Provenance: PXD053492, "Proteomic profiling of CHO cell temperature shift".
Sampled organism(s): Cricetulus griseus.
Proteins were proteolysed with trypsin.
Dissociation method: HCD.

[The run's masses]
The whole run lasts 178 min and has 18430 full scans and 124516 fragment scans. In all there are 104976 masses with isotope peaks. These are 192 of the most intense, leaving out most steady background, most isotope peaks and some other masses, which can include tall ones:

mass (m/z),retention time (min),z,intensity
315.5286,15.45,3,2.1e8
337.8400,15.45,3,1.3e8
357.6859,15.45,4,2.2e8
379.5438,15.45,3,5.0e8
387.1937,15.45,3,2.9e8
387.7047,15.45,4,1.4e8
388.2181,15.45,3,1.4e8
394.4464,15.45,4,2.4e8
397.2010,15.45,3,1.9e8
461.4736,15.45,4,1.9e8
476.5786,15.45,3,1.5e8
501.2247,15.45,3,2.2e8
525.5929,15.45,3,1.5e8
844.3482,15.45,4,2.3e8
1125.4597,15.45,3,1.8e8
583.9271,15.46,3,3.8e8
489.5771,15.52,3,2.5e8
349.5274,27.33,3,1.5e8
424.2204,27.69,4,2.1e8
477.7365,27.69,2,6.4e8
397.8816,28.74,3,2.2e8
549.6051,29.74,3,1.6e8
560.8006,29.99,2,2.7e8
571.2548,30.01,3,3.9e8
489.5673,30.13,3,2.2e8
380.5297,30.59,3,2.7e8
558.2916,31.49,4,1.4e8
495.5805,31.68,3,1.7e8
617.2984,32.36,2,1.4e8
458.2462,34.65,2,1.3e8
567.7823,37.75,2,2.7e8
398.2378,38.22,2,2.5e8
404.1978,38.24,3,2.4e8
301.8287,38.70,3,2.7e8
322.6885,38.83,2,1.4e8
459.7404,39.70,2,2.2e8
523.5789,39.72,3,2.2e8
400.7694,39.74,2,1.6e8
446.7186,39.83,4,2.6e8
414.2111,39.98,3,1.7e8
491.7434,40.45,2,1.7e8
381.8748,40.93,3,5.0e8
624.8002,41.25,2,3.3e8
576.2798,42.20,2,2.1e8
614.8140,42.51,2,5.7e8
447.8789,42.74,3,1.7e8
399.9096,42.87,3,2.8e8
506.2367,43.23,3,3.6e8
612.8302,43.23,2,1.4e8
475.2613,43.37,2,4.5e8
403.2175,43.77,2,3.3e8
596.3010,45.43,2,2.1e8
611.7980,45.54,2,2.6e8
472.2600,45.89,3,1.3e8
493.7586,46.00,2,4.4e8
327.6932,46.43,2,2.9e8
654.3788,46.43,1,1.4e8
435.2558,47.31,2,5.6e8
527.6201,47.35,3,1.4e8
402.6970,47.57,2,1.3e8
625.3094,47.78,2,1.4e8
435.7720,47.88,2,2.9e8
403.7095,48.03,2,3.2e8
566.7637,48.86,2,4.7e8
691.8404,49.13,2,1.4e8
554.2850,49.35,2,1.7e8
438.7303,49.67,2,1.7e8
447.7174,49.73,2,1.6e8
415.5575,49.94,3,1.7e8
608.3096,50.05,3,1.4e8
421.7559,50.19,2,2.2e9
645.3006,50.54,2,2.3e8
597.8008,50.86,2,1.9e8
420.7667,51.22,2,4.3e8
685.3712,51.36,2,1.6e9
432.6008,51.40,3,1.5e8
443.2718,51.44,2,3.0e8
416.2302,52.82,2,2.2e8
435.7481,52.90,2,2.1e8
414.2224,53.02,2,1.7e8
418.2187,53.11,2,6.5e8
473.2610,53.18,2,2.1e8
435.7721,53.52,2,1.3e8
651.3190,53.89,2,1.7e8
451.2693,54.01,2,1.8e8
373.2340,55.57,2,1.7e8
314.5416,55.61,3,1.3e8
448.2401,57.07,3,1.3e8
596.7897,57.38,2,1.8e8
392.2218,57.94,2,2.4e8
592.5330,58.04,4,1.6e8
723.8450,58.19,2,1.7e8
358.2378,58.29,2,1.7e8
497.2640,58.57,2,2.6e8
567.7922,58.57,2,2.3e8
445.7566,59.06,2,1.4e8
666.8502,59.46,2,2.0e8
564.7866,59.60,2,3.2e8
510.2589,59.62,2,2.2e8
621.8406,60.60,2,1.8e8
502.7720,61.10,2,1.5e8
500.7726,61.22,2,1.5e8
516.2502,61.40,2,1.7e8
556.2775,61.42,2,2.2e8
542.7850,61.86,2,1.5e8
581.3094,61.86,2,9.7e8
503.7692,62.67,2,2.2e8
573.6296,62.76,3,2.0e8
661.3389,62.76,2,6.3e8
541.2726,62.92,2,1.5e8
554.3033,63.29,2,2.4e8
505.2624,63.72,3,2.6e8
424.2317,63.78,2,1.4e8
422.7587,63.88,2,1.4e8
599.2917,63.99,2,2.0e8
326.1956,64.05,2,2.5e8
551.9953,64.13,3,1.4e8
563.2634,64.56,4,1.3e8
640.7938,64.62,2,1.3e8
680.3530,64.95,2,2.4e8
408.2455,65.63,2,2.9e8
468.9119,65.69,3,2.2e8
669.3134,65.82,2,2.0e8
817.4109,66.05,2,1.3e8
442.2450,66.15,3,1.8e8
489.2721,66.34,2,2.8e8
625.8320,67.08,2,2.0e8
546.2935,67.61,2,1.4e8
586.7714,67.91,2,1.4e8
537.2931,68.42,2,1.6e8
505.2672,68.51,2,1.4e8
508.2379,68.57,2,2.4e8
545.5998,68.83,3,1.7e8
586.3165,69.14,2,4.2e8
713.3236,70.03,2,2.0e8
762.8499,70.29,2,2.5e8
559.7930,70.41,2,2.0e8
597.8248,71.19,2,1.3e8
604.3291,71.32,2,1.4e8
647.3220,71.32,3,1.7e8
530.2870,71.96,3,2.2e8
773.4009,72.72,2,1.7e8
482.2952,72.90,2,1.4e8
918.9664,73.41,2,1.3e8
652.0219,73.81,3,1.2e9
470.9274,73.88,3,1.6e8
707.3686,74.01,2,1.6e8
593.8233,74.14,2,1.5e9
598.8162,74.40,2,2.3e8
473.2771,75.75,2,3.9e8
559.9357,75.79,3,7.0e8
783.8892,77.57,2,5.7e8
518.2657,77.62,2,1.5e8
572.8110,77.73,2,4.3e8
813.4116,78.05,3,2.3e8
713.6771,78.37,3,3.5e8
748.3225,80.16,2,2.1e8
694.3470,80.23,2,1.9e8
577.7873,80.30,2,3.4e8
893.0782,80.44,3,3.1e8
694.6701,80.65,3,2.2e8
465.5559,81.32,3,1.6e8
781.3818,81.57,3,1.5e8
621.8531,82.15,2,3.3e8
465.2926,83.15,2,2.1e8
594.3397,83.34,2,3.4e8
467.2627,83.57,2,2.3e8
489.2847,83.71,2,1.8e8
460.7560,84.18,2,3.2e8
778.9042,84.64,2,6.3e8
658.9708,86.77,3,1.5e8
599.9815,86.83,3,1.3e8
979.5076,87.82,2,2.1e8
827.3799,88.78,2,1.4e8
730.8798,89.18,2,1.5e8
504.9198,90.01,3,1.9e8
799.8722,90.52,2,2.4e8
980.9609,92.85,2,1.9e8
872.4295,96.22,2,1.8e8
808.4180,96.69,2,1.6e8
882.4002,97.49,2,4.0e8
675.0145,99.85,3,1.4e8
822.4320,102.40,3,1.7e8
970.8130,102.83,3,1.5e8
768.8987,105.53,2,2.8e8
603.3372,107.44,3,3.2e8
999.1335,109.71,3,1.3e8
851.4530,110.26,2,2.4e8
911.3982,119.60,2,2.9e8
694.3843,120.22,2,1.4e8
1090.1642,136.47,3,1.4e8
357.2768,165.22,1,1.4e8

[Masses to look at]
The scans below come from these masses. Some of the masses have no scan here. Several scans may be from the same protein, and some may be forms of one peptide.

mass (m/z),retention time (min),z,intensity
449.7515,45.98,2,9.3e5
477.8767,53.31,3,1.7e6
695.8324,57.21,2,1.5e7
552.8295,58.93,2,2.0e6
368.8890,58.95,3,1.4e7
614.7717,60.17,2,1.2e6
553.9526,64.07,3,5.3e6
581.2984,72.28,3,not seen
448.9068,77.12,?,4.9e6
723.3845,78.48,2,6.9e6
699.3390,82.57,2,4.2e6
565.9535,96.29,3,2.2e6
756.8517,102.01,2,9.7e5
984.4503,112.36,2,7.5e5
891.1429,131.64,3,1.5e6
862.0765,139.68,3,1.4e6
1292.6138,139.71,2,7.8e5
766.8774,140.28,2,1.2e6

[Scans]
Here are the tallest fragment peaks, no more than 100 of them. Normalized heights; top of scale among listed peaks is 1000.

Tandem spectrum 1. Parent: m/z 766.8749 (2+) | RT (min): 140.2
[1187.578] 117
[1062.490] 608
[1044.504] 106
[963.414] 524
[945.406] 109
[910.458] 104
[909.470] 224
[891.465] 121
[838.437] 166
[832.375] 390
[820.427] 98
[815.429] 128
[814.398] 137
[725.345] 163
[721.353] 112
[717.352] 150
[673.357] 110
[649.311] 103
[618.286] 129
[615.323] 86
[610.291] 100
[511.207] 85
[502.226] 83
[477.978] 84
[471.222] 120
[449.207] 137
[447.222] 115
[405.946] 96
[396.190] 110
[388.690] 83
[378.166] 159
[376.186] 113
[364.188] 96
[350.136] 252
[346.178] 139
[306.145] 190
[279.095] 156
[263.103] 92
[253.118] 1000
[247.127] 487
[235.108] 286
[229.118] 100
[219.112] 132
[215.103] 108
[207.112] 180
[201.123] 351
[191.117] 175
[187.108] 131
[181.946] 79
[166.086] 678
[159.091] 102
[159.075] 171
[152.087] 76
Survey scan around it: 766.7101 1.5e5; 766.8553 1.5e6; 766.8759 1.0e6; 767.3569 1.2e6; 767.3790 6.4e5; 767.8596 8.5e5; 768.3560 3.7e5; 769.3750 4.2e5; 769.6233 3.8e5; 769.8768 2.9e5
What each peak is:
mz,ion
247.127,y_2
201.123,b_2
364.188,b_3
725.345,b_6
838.437,b_7
909.470,b_8
1187.578,b_10
229.118,y_2-H2O
346.178,b_3-H2O
820.427,b_7-H2O
891.465,b_8-H2O
350.136,internal AYD
376.186,internal DFL
378.166,internal YVD
447.222,internal DFLA
Likeliest peptide: VTYVDFLAYDVLD [firm]

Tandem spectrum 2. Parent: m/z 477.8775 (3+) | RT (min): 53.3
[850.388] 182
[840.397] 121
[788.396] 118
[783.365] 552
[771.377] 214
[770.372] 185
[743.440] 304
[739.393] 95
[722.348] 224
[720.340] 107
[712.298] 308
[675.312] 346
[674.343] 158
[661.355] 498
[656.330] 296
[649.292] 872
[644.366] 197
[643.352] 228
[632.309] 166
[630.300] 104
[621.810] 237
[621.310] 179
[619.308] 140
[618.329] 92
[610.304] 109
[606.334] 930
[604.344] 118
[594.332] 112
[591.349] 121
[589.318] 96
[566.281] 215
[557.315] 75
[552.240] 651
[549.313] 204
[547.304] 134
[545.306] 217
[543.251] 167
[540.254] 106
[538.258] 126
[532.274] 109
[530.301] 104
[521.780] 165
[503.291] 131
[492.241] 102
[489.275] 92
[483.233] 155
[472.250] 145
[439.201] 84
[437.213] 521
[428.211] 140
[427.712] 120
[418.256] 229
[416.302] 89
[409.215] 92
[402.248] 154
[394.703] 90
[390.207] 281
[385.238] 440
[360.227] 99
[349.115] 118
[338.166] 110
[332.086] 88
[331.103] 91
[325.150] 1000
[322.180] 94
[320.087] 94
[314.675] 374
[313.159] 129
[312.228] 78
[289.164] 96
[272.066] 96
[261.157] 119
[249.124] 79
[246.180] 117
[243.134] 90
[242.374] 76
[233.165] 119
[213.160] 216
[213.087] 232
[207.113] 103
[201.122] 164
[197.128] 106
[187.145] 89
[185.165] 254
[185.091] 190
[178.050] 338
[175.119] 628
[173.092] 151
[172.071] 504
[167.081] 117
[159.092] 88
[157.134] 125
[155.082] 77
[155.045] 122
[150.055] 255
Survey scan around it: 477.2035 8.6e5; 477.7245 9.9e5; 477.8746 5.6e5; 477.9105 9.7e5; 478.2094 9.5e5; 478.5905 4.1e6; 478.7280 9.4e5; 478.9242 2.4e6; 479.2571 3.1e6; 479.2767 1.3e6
What each peak is:
mz,ion
175.119,y_1
437.213,y_3
552.240,y_4
649.292,y_5
325.150,y_5++
720.340,y_6
540.254,b_4
712.298,b_6
Likeliest peptide: KYTM[+15.9949]GDAPDFDR [firm]

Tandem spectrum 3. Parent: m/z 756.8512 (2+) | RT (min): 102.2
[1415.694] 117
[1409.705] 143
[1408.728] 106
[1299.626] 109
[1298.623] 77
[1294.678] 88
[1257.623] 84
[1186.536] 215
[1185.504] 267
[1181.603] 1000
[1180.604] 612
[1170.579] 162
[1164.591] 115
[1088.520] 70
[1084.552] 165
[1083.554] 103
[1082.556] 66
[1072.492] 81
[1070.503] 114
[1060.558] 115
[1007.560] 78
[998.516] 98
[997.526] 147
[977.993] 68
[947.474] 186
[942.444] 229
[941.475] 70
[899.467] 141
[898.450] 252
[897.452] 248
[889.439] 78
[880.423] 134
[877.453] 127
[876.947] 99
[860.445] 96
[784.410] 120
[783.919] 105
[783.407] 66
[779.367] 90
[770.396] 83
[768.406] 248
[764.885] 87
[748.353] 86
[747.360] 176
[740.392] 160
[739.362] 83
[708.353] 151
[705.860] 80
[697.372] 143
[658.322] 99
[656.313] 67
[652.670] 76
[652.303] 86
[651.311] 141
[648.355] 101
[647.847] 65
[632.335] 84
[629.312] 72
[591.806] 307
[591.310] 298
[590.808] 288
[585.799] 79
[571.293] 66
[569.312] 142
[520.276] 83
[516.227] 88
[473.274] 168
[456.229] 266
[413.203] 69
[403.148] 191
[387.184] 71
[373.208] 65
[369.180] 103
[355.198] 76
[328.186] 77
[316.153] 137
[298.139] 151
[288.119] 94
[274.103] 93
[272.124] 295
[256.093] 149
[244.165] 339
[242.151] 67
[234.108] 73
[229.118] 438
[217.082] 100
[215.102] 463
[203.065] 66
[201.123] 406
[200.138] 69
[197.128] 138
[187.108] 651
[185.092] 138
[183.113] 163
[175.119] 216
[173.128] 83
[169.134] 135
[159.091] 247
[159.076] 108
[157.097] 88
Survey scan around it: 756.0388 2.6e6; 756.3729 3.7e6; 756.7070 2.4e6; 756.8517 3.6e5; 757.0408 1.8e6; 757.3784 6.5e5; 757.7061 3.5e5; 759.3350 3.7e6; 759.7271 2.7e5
What each peak is:
mz,ion
244.165,y_2
373.208,y_3
520.276,y_4
651.311,y_5
779.367,y_6
942.444,y_7
1070.503,y_8
1185.504,y_9
1298.623,y_10
215.102,b_2
328.186,b_3
355.198,y_3-H2O
187.108,a_2
748.353,precursor-NH3++
1299.626,y_10 isotope
Likeliest peptide: DVLDQYQMFEPK [firm]

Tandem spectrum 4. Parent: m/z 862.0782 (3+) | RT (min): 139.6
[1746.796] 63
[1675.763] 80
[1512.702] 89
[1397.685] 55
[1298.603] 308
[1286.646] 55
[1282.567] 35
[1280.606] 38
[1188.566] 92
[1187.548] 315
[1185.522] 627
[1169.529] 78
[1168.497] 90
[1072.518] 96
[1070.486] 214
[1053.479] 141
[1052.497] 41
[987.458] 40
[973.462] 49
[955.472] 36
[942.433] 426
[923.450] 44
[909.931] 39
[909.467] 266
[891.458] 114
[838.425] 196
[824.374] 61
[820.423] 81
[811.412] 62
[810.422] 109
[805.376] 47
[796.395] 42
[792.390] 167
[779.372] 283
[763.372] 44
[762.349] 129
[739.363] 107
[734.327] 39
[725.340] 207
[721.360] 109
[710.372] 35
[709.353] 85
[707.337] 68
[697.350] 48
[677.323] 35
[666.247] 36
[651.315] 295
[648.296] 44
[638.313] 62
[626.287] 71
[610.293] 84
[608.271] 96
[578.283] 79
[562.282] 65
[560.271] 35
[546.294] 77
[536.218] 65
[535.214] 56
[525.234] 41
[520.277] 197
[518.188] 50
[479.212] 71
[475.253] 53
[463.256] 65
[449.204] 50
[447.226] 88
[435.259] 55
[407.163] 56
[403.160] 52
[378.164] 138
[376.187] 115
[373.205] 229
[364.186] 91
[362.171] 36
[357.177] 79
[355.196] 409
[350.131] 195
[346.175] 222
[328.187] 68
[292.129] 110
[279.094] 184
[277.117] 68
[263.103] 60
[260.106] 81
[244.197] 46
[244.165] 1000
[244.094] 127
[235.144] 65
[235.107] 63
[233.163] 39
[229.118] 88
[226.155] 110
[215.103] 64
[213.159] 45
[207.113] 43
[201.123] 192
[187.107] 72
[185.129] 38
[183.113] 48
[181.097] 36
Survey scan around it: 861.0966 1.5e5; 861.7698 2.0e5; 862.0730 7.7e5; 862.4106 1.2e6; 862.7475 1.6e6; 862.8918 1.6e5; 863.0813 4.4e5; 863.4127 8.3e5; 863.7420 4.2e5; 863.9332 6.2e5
Relative to scan 1, this peptide measures about 1051.48 Da heavier. Recurring here: scan 1's b_2, b_3, b_6, b_7 and b_8. Shifted by that mass: that scan's y_2 to 1298.603 (y_10 here).
What each peak is:
mz,ion
244.165,y_2
373.205,y_3
187.107,y_3++
520.277,y_4
651.315,y_5
779.372,y_6
942.433,y_7
1070.486,y_8
1185.522,y_9
1298.603,y_10
1397.685,y_11
1512.702,y_12
1675.763,y_13
1746.796,y_14
201.123,b_2
364.186,b_3
463.256,b_4
578.283,b_5
725.340,b_6
838.425,b_7
909.467,b_8
1072.518,b_9
1187.548,b_10
1286.646,b_11
226.155,y_2-H2O
355.196,y_3-H2O
762.349,y_6-NH3
1052.497,y_8-H2O
1053.479,y_8-NH3
1168.497,y_9-NH3
1280.606,y_10-H2O
183.113,b_2-H2O
346.175,b_3-H2O
560.271,b_5-H2O
707.337,b_6-H2O
820.423,b_7-H2O
891.458,b_8-H2O
1169.529,b_10-H2O
435.259,a_4
697.350,a_6
185.129,internal LA
207.113,internal AY-CO
213.159,internal VL
215.103,internal VD
229.118,internal LD
235.107,internal AY
244.094,internal DQ
260.106,internal QM
263.103,internal DF
277.117,internal FE
279.094,internal YD
292.129,internal QY
328.187,internal DVL
350.131,internal AYD
357.177,internal LDQ
362.171,internal VDF
376.187,internal DFL
378.164,internal YVD
447.226,internal DFLA
449.204,internal AYDV
475.253,internal VDFL
479.212,internal TYVD
525.234,internal YVDF
535.214,internal DQYQ
536.218,internal QMFE
Likeliest peptide: VTYVDFLAYDVLDQYQMFEPK [firm]

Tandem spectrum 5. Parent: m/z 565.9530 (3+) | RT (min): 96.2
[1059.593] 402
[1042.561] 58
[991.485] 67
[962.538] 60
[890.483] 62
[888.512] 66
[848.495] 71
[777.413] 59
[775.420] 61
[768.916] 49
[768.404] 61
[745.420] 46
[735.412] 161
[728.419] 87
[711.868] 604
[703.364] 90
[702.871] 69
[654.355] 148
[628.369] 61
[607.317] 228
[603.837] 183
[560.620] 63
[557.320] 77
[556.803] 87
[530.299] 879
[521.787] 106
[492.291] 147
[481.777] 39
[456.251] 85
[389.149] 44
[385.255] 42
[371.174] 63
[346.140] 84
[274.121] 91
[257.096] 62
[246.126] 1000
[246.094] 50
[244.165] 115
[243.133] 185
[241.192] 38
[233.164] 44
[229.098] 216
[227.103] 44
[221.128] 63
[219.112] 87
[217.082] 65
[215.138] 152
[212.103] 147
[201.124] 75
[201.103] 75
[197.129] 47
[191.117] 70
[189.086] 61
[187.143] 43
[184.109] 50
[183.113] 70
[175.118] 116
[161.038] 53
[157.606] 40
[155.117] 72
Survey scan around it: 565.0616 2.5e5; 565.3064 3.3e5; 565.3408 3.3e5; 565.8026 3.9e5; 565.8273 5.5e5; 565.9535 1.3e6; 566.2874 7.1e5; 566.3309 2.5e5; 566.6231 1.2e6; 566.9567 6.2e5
What each peak is:
mz,ion
175.118,y_1
492.291,y_4
607.317,y_5
735.412,y_6
848.495,y_7
962.538,y_8
481.777,y_8++
1059.593,y_9
530.299,y_9++
603.837,y_10++
654.355,y_11++
711.868,y_12++
768.404,y_13++
274.121,b_2
389.149,b_3
1042.561,y_9-NH3
521.787,y_9-NH3++
702.871,y_12-H2O++
703.364,y_12-NH3++
246.126,a_2
184.109,internal PN-CO
189.086,internal DT-CO
212.103,internal PN
217.082,internal DT
Likeliest peptide: C[+57.0215]LDTFPNLKDFVAR [firm]

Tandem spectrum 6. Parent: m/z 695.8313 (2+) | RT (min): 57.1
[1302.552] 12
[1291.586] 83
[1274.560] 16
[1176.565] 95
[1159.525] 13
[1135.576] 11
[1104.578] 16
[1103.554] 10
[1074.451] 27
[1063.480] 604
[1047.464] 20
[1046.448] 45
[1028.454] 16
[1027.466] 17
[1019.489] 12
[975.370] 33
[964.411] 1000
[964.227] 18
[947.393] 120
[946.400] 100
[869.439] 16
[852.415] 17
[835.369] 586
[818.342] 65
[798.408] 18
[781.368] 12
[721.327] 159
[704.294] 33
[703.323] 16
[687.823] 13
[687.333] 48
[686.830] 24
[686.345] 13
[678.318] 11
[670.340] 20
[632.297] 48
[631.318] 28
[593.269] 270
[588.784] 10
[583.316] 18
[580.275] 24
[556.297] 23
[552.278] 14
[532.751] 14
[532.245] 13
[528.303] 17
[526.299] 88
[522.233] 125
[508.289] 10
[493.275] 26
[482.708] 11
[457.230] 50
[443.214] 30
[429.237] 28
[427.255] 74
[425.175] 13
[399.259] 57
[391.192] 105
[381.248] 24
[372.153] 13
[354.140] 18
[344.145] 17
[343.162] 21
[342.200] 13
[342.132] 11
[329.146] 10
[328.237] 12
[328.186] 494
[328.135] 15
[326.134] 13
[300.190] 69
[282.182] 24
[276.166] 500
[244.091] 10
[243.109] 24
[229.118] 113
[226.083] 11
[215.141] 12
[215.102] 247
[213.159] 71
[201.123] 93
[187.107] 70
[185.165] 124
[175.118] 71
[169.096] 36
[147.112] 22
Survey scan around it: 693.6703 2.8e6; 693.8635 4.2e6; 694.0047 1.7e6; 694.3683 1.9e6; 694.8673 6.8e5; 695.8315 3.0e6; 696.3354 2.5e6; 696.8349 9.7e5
What each peak is:
mz,ion
175.118,y_1
276.166,y_2
391.192,y_3
522.233,y_4
593.269,y_5
721.327,y_6
835.369,y_7
964.411,y_8
482.708,y_8++
1063.480,y_9
532.245,y_9++
1176.565,y_10
588.784,y_10++
1291.586,y_11
215.102,b_2
328.186,b_3
427.255,b_4
556.297,b_5
670.340,b_6
869.439,b_8
703.323,y_6-H2O
704.294,y_6-NH3
818.342,y_7-NH3
946.400,y_8-H2O
947.393,y_8-NH3
1046.448,y_9-NH3
580.275,y_10-NH3++
1274.560,y_11-NH3
781.368,b_7-NH3
852.415,b_8-NH3
187.107,a_2
300.190,a_3
399.259,a_4
528.303,a_5
686.830,precursor-H2O++
185.165,internal IV-CO
201.123,internal DI-CO
213.159,internal IV
226.083,internal EN-H2O
229.118,internal DI
243.109,internal NQ
244.091,internal EN
342.200,internal IVE
343.162,internal VEN
354.140,internal ENQ-H2O
372.153,internal ENQ
457.230,internal DIVE
532.751,y_9++ isotope
Likeliest peptide: VDIVENQAMDTR [firm]

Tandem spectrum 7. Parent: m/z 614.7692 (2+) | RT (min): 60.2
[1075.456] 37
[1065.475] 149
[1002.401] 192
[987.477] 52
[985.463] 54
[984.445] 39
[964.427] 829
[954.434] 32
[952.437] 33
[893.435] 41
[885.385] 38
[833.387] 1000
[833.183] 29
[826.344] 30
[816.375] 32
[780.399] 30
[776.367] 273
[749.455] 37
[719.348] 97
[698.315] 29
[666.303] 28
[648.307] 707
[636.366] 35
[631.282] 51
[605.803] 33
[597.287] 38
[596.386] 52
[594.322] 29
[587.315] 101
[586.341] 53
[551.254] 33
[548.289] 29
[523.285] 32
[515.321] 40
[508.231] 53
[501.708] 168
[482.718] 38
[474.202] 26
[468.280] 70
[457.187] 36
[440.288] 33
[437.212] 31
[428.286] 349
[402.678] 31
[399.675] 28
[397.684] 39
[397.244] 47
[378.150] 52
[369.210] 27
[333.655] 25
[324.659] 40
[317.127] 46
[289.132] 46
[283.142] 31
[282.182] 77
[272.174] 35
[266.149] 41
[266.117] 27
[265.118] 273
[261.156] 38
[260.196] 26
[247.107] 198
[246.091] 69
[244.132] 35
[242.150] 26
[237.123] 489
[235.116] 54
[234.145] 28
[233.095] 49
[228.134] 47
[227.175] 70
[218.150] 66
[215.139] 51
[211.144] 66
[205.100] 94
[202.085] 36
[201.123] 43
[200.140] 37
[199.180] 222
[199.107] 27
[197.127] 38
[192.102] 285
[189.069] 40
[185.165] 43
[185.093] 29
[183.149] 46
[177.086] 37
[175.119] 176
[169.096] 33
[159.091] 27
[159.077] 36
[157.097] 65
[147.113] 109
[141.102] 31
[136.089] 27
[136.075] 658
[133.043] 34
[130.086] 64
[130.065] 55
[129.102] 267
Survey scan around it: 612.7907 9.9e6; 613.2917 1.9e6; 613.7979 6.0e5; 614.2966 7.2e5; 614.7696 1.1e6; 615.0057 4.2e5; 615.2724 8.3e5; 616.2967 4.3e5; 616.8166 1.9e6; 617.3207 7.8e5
What each peak is:
mz,ion
175.119,y_1
437.212,y_3
551.254,y_4
648.307,y_5
324.659,y_5++
719.348,y_6
776.367,y_7
833.387,y_8
964.427,y_9
482.718,y_9++
1065.475,y_10
265.118,b_2
631.282,y_5-NH3
474.202,y_9-NH3++
247.107,b_2-H2O
378.150,b_3-H2O
237.123,a_2
141.102,internal AP-CO
169.096,internal AP
189.069,internal MG
205.100,internal TM-CO
233.095,internal TM
246.091,internal MGG
283.142,internal APN
317.127,internal MGGA
136.075,Imm-Y
Likeliest peptide: YTMGGAPNFDR [firm]

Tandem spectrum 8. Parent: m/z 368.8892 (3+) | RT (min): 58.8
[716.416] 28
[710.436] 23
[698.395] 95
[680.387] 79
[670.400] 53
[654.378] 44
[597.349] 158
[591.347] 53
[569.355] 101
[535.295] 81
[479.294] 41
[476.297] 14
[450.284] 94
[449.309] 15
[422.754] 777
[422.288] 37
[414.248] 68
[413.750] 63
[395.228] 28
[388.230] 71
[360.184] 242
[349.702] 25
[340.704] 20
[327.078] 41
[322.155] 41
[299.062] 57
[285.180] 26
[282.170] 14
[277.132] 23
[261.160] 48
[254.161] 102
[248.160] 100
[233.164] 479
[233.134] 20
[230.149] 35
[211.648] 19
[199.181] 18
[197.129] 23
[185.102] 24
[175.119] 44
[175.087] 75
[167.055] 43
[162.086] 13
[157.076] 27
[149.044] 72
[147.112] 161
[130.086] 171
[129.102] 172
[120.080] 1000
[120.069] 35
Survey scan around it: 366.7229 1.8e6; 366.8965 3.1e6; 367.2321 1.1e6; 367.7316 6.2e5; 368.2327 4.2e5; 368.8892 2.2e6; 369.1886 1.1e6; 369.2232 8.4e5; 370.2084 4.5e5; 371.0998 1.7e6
What each peak is:
mz,ion
147.112,y_1
248.160,y_2
395.228,y_3
591.347,y_5
422.754,y_7++
282.170,y_7+++
479.294,y_8++
261.160,b_2
710.436,b_6
129.102,y_1-H2O
130.086,y_1-NH3
230.149,y_2-H2O
413.750,y_7-H2O++
414.248,y_7-NH3++
233.164,a_2
197.129,internal PV
254.161,internal PR
450.284,internal PRPV
597.349,internal PRPVF
698.395,internal PRPVFT
120.080,Imm-F
Likeliest peptide: FLPRPVFTK [firm]

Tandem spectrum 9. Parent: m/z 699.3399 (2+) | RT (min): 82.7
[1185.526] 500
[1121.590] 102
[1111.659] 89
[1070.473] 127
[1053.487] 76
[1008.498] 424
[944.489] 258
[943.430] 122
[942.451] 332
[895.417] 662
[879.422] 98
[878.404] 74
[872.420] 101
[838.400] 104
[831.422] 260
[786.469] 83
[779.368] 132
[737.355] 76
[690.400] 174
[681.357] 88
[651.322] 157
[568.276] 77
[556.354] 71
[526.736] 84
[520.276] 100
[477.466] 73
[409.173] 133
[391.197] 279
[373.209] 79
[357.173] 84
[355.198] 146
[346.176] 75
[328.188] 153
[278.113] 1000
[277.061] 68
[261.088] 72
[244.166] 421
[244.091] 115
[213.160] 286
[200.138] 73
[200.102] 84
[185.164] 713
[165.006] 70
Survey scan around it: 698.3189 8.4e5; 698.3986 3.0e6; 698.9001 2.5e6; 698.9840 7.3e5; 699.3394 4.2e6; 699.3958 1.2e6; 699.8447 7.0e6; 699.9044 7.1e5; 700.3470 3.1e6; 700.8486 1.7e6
Relative to scan 3, this peptide measures about 115.02 Da lighter. Shared peaks include scan 3's y_2, y_3, y_4, y_5, y_6, y_7 and y_9. Moved by the same mass: that scan's b_3 to 213.160 (b_2 here).
What each peak is:
mz,ion
244.166,y_2
373.209,y_3
520.276,y_4
651.322,y_5
779.368,y_6
942.451,y_7
1185.526,y_9
213.160,b_2
328.188,b_3
878.404,b_7
355.198,y_3-H2O
185.164,a_2
Likeliest peptide: VLDQYQMFEPK [firm]

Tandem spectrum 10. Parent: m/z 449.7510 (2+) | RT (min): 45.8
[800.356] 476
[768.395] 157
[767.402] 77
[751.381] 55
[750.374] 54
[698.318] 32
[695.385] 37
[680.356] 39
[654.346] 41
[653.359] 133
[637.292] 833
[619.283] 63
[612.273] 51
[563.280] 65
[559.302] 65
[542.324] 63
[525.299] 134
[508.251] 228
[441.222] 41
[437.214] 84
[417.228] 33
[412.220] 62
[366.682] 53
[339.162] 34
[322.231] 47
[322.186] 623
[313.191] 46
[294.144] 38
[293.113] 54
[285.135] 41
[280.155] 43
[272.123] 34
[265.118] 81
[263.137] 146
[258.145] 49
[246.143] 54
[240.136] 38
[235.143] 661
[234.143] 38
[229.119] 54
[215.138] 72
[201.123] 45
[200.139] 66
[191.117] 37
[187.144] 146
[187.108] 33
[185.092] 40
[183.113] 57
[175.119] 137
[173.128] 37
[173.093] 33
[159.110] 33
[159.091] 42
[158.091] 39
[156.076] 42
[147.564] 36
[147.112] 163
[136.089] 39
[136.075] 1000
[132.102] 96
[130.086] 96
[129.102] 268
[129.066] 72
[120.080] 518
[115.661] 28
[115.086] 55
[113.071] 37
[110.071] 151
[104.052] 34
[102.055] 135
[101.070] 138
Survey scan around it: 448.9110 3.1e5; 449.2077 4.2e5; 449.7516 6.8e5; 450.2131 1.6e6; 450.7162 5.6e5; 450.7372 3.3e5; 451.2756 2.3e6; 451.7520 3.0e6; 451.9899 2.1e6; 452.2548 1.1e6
What each peak is:
mz,ion
132.102,y_1
246.143,y_2
412.220,b_4
525.299,b_5
653.359,b_6
767.402,b_7
229.119,y_2-NH3
750.374,b_7-NH3
101.070,Imm-Q
Likeliest peptide: KPADLQNL [tentative]

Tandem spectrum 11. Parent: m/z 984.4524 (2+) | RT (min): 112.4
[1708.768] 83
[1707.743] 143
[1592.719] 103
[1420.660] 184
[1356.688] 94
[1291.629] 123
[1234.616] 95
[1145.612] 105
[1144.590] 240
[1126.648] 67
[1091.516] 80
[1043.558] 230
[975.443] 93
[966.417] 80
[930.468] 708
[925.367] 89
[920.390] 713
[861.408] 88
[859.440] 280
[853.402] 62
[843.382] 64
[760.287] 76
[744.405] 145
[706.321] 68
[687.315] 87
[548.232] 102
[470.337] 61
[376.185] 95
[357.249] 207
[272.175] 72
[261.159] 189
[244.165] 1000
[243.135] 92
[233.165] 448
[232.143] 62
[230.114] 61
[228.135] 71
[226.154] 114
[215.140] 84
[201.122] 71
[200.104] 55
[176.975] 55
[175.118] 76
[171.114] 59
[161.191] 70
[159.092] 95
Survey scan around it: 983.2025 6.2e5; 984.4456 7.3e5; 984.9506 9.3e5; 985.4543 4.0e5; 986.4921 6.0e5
What each peak is:
mz,ion
244.165,y_2
357.249,y_3
470.337,y_4
744.405,y_6
859.440,y_7
930.468,y_8
1043.558,y_9
1144.590,y_10
1291.629,y_11
1420.660,y_12
1592.719,y_14
1707.743,y_15
261.159,b_2
376.185,b_3
548.232,b_5
925.367,b_8
226.154,y_2-H2O
233.165,a_2
975.443,precursor-H2O++
215.140,internal TL
228.135,internal NL
Likeliest peptide: FLDGDEM[+15.9949]TLADC[+57.0215]NLLPK [firm]

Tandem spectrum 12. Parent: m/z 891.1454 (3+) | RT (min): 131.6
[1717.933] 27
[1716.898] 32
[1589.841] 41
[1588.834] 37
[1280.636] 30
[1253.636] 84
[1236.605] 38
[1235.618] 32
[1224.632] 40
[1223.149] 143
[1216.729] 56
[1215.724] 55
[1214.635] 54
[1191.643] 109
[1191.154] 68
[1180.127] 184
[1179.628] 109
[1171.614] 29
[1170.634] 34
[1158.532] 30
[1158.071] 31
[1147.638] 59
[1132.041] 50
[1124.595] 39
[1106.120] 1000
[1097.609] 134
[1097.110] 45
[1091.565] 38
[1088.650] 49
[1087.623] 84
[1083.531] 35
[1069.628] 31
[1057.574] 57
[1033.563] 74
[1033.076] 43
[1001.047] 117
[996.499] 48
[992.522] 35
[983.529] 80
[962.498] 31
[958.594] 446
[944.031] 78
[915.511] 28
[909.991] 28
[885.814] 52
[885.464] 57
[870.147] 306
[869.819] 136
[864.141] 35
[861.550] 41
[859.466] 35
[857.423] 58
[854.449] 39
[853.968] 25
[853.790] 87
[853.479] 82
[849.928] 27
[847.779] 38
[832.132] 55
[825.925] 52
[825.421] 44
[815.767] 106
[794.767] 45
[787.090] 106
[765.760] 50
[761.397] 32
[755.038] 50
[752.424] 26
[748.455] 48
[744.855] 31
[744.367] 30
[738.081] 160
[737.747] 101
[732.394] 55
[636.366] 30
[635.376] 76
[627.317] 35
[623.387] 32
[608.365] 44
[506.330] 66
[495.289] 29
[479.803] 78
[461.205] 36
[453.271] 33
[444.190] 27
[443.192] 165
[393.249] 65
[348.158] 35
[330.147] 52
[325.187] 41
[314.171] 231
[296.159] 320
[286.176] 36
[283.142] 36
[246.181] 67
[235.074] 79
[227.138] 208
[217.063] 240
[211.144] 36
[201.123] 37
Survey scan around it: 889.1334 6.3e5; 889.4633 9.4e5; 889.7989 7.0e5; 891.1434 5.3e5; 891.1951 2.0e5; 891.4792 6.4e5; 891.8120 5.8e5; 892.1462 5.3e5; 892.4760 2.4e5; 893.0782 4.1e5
What each peak is:
mz,ion
246.181,y_2
393.249,y_3
506.330,y_4
635.376,y_5
748.455,y_6
861.550,y_7
958.594,y_8
479.803,y_8++
1087.623,y_9
1215.724,y_10
608.365,y_10++
1588.834,y_13
915.511,y_15++
944.031,y_16++
1001.047,y_17++
1057.574,y_18++
1106.120,y_19++
1179.628,y_20++
1223.149,y_21++
815.767,y_21+++
227.138,b_2
314.171,b_3
461.205,b_4
857.423,b_15++
962.498,b_17++
1069.628,y_9-H2O
992.522,y_17-NH3++
1097.110,y_19-H2O++
1097.609,y_19-NH3++
1147.638,y_20-CH4SO++
1170.634,y_20-H2O++
1191.154,y_21-CH4SO++
1214.635,y_21-NH3++
296.159,b_3-H2O
443.192,b_4-H2O
286.176,a_3
885.464,precursor-NH3+++
201.123,internal LS
211.144,internal PL
217.063,internal SM[+15.9949]-H2O
235.074,internal SM[+15.9949]
325.187,internal PLN
330.147,internal LSM[+15.9949]-H2O
348.158,internal LSM[+15.9949]
453.271,internal EPLI
495.289,internal PLNGL
623.387,internal PLNGLK
1180.127,y_20++ isotope
1216.729,y_10 isotope
1589.841,y_13 isotope
Likeliest peptide: [+42.0106]-ALSM[+15.9949]PLNGLKEEDKEPLIELFVK [firm]

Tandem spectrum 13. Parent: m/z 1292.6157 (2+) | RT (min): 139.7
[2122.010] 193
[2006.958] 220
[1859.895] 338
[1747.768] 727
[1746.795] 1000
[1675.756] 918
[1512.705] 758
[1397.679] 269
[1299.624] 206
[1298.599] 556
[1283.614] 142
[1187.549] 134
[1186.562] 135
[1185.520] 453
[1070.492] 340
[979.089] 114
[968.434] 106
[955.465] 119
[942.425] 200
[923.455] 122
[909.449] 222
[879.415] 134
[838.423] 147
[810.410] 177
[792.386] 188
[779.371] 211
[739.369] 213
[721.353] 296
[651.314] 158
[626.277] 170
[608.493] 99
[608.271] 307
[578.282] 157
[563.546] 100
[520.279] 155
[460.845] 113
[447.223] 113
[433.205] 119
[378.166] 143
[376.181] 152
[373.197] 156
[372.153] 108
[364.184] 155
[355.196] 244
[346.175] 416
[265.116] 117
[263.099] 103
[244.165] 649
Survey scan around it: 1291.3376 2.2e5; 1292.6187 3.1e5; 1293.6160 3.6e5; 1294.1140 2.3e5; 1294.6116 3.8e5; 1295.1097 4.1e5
Same neutral mass as scan 4, in a different charge state and at about the same time. Shared peaks include that scan's y_7, y_8, y_9, y_10, y_11, y_12, y_13 and y_14.
What each peak is:
mz,ion
244.165,y_2
520.279,y_4
651.314,y_5
779.371,y_6
942.425,y_7
1070.492,y_8
1185.520,y_9
1298.599,y_10
1397.679,y_11
1512.705,y_12
1675.756,y_13
1746.795,y_14
1859.895,y_15
2006.958,y_16
2122.010,y_17
364.184,b_3
578.282,b_5
838.423,b_7
1187.549,b_10
355.196,y_3-H2O
346.175,b_3-H2O
1283.614,precursor-H2O++
263.099,internal DF
265.116,internal TY
378.166,internal YVD
447.223,internal DFLA
Likeliest peptide: VTYVDFLAYDVLDQYQMFEPK [firm]

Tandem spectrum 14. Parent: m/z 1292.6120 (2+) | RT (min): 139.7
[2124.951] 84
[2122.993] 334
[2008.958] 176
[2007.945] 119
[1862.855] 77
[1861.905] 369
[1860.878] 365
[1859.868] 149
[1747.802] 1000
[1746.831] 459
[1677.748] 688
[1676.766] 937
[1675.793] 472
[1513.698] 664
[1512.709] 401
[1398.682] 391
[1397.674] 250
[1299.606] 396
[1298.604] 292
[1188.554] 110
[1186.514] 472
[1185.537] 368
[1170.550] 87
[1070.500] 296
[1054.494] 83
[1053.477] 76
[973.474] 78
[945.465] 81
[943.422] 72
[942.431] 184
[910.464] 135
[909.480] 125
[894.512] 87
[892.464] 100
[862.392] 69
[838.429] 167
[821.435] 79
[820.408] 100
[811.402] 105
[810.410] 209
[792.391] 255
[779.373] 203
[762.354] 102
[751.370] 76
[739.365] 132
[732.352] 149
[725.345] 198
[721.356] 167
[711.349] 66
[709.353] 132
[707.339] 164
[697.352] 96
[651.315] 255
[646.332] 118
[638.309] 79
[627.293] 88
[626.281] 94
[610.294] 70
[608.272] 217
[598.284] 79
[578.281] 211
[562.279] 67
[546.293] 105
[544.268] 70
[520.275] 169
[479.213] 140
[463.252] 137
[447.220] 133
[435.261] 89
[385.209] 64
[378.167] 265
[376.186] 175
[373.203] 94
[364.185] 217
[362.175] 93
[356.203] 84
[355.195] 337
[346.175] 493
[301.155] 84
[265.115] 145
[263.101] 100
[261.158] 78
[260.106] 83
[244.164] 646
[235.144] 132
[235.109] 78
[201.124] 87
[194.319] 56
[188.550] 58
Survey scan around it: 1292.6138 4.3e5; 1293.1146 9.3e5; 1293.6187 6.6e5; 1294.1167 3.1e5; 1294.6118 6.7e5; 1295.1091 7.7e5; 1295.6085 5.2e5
Same neutral mass as scan 4, in a different charge state and at about the same time. The peaks in common include that scan's y_7, y_8, y_9, y_10, y_11, y_12, y_13 and y_14.
What each peak is:
mz,ion
244.164,y_2
373.203,y_3
520.275,y_4
651.315,y_5
779.373,y_6
942.431,y_7
1070.500,y_8
1185.537,y_9
1298.604,y_10
1397.674,y_11
1512.709,y_12
1675.793,y_13
1746.831,y_14
1859.868,y_15
201.124,b_2
364.185,b_3
463.252,b_4
578.281,b_5
725.345,b_6
838.429,b_7
909.480,b_8
355.195,y_3-H2O
762.354,y_6-NH3
1053.477,y_8-NH3
346.175,b_3-H2O
707.339,b_6-H2O
820.408,b_7-H2O
435.261,a_4
697.352,a_6
376.186,internal DFL
378.167,internal YVD
447.220,internal DFLA
479.213,internal TYVD
1299.606,y_10 isotope
1398.682,y_11 isotope
Likeliest peptide: VTYVDFLAYDVLDQYQMFEPK [firm]

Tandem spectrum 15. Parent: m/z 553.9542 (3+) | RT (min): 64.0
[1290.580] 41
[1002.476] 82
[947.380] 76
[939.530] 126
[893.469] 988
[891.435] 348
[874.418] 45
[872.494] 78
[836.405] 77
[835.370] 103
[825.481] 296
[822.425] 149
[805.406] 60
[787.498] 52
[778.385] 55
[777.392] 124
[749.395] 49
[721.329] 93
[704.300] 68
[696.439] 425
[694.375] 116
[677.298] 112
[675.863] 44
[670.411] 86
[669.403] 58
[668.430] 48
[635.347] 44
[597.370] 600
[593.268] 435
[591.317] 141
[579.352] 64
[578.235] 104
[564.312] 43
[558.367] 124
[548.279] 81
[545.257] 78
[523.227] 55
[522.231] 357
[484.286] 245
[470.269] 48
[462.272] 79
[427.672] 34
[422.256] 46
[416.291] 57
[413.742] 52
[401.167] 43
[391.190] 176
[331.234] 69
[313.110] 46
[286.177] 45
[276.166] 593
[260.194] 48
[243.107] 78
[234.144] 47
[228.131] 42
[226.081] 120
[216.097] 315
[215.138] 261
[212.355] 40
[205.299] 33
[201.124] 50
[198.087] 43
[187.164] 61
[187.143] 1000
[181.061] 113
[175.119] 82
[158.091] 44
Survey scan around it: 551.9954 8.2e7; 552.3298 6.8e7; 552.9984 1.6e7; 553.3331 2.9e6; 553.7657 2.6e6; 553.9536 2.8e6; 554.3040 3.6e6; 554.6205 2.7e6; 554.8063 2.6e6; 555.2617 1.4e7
Against scan 6, the neutral mass is about 269.19 Da heavier. Shared peaks include scan 6's y_1, y_2, y_3, y_4, y_5, y_6 and y_7. Moved by the same mass: that scan's b_2 to 484.286 (b_4 here), b_3 to 597.370 (b_5 here), b_4 to 696.439 (b_6 here), b_5 to 825.481 (b_7 here), b_6 to 939.530 (b_8 here).
What each peak is:
mz,ion
175.119,y_1
276.166,y_2
391.190,y_3
522.231,y_4
593.268,y_5
721.329,y_6
835.370,y_7
484.286,b_4
597.370,b_5
696.439,b_6
825.481,b_7
939.530,b_8
470.269,b_8++
158.091,y_1-NH3
704.300,y_6-NH3
947.380,y_8-NH3
579.352,b_5-H2O
548.279,precursor-NH3+++
243.107,internal NQ
Likeliest peptide: IRVDIVENQAMDTR [firm]
Apparently also in the isolation window: SQNWEMAIK/2 at m/z 553.77, with b_2 216.097, y_2 260.194, y_3 331.234, y_4 462.272, y_5 591.317, y_6 777.392, y_7 891.435

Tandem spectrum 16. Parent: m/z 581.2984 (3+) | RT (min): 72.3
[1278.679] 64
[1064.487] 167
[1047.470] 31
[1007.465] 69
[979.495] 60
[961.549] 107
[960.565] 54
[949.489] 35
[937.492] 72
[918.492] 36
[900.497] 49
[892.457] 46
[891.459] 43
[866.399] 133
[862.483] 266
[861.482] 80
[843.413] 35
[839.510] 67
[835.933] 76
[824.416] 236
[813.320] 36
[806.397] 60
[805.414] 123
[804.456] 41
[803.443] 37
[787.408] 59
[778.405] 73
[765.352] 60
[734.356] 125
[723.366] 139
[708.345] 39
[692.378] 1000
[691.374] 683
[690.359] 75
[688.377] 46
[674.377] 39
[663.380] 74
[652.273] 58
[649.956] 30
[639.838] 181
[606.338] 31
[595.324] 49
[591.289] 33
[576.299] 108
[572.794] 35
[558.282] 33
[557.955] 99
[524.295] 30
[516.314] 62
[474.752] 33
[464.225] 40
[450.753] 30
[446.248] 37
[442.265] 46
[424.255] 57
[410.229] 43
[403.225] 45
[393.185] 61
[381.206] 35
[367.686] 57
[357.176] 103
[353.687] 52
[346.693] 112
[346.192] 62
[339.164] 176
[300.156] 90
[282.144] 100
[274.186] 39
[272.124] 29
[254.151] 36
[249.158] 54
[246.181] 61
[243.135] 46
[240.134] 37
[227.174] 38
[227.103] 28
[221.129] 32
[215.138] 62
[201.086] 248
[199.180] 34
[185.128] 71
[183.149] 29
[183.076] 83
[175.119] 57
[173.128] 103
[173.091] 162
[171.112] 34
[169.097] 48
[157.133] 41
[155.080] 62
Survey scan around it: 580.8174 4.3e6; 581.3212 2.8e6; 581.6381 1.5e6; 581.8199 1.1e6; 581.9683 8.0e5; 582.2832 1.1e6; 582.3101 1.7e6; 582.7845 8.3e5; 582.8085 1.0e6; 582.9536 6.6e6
What each peak is:
mz,ion
246.181,y_2
576.299,y_5
723.366,y_6
824.416,y_7
937.492,y_8
1278.679,y_11
639.838,y_11++
787.408,y_14++
835.933,y_15++
169.097,b_2
464.225,b_5
805.414,b_8
918.492,b_9
558.282,y_5-H2O
806.397,y_7-H2O
778.405,y_14-H2O++
Likeliest peptide: APGTHPPFITFNSEVK [firm]

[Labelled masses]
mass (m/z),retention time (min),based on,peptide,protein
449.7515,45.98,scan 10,KPADLQNL (uncertain),"Clic4, if the peptide is right"
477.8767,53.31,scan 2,KYTM[+15.9949]GDAPDFDR,Glutathione S-transferase Mu 4 (A0A061IJC4)
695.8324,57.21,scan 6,VDIVENQAMDTR,Glutathione S-transferase Mu 4 (A0A061IJC4)
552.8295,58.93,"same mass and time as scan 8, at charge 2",FLPRPVFTK,Glutathione S-transferase Mu 4 (A0A061IJC4)
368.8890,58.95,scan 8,FLPRPVFTK,Glutathione S-transferase Mu 4 (A0A061IJC4)
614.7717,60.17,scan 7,YTMGGAPNFDR,Glutathione S-transferase Mu 4 (A0A061IJC4)
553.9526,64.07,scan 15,IRVDIVENQAMDTR,Glutathione S-transferase Mu 4 (A0A061IJC4)
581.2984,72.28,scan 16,APGTHPPFITFNSEVK,Clic4
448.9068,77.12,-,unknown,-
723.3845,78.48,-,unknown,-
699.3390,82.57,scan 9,VLDQYQMFEPK,Glutathione S-transferase Mu 4 (A0A061IJC4)
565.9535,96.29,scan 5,C[+57.0215]LDTFPNLKDFVAR,Glutathione S-transferase Mu 4 (A0A061IJC4)
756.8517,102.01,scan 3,DVLDQYQMFEPK,Glutathione S-transferase Mu 4 (A0A061IJC4)
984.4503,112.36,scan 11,FLDGDEM[+15.9949]TLADC[+57.0215]NLLPK,Clic4
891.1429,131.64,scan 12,[+42.0106]-ALSM[+15.9949]PLNGLKEEDKEPLIELFVK,Clic4
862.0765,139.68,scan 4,VTYVDFLAYDVLDQYQMFEPK,Glutathione S-transferase Mu 4 (A0A061IJC4)
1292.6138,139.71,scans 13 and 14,VTYVDFLAYDVLDQYQMFEPK,Glutathione S-transferase Mu 4 (A0A061IJC4)
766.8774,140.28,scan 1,VTYVDFLAYDVLD,Glutathione S-transferase Mu 4 (A0A061IJC4)

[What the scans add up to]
- Scans 1, 2, 3, 4, 5, 6, 7, 8, 9, 13, 14 and 15: 10 peptides of Glutathione S-transferase Mu 4 (H671_1g2857, A0A061IJC4). These scans cover residues 174-187, 316-327, 353-366, 411-431, 579-589 and 749-757 of its 764 residues.
- Scans 11, 12 and 16: 3 peptides of Chloride intracellular channel protein (Clic4, A0A8C2M8T3). These scans cover residues 2-24, 70-85 and 178-194 of its 253 residues. Scan 10 may belong here too.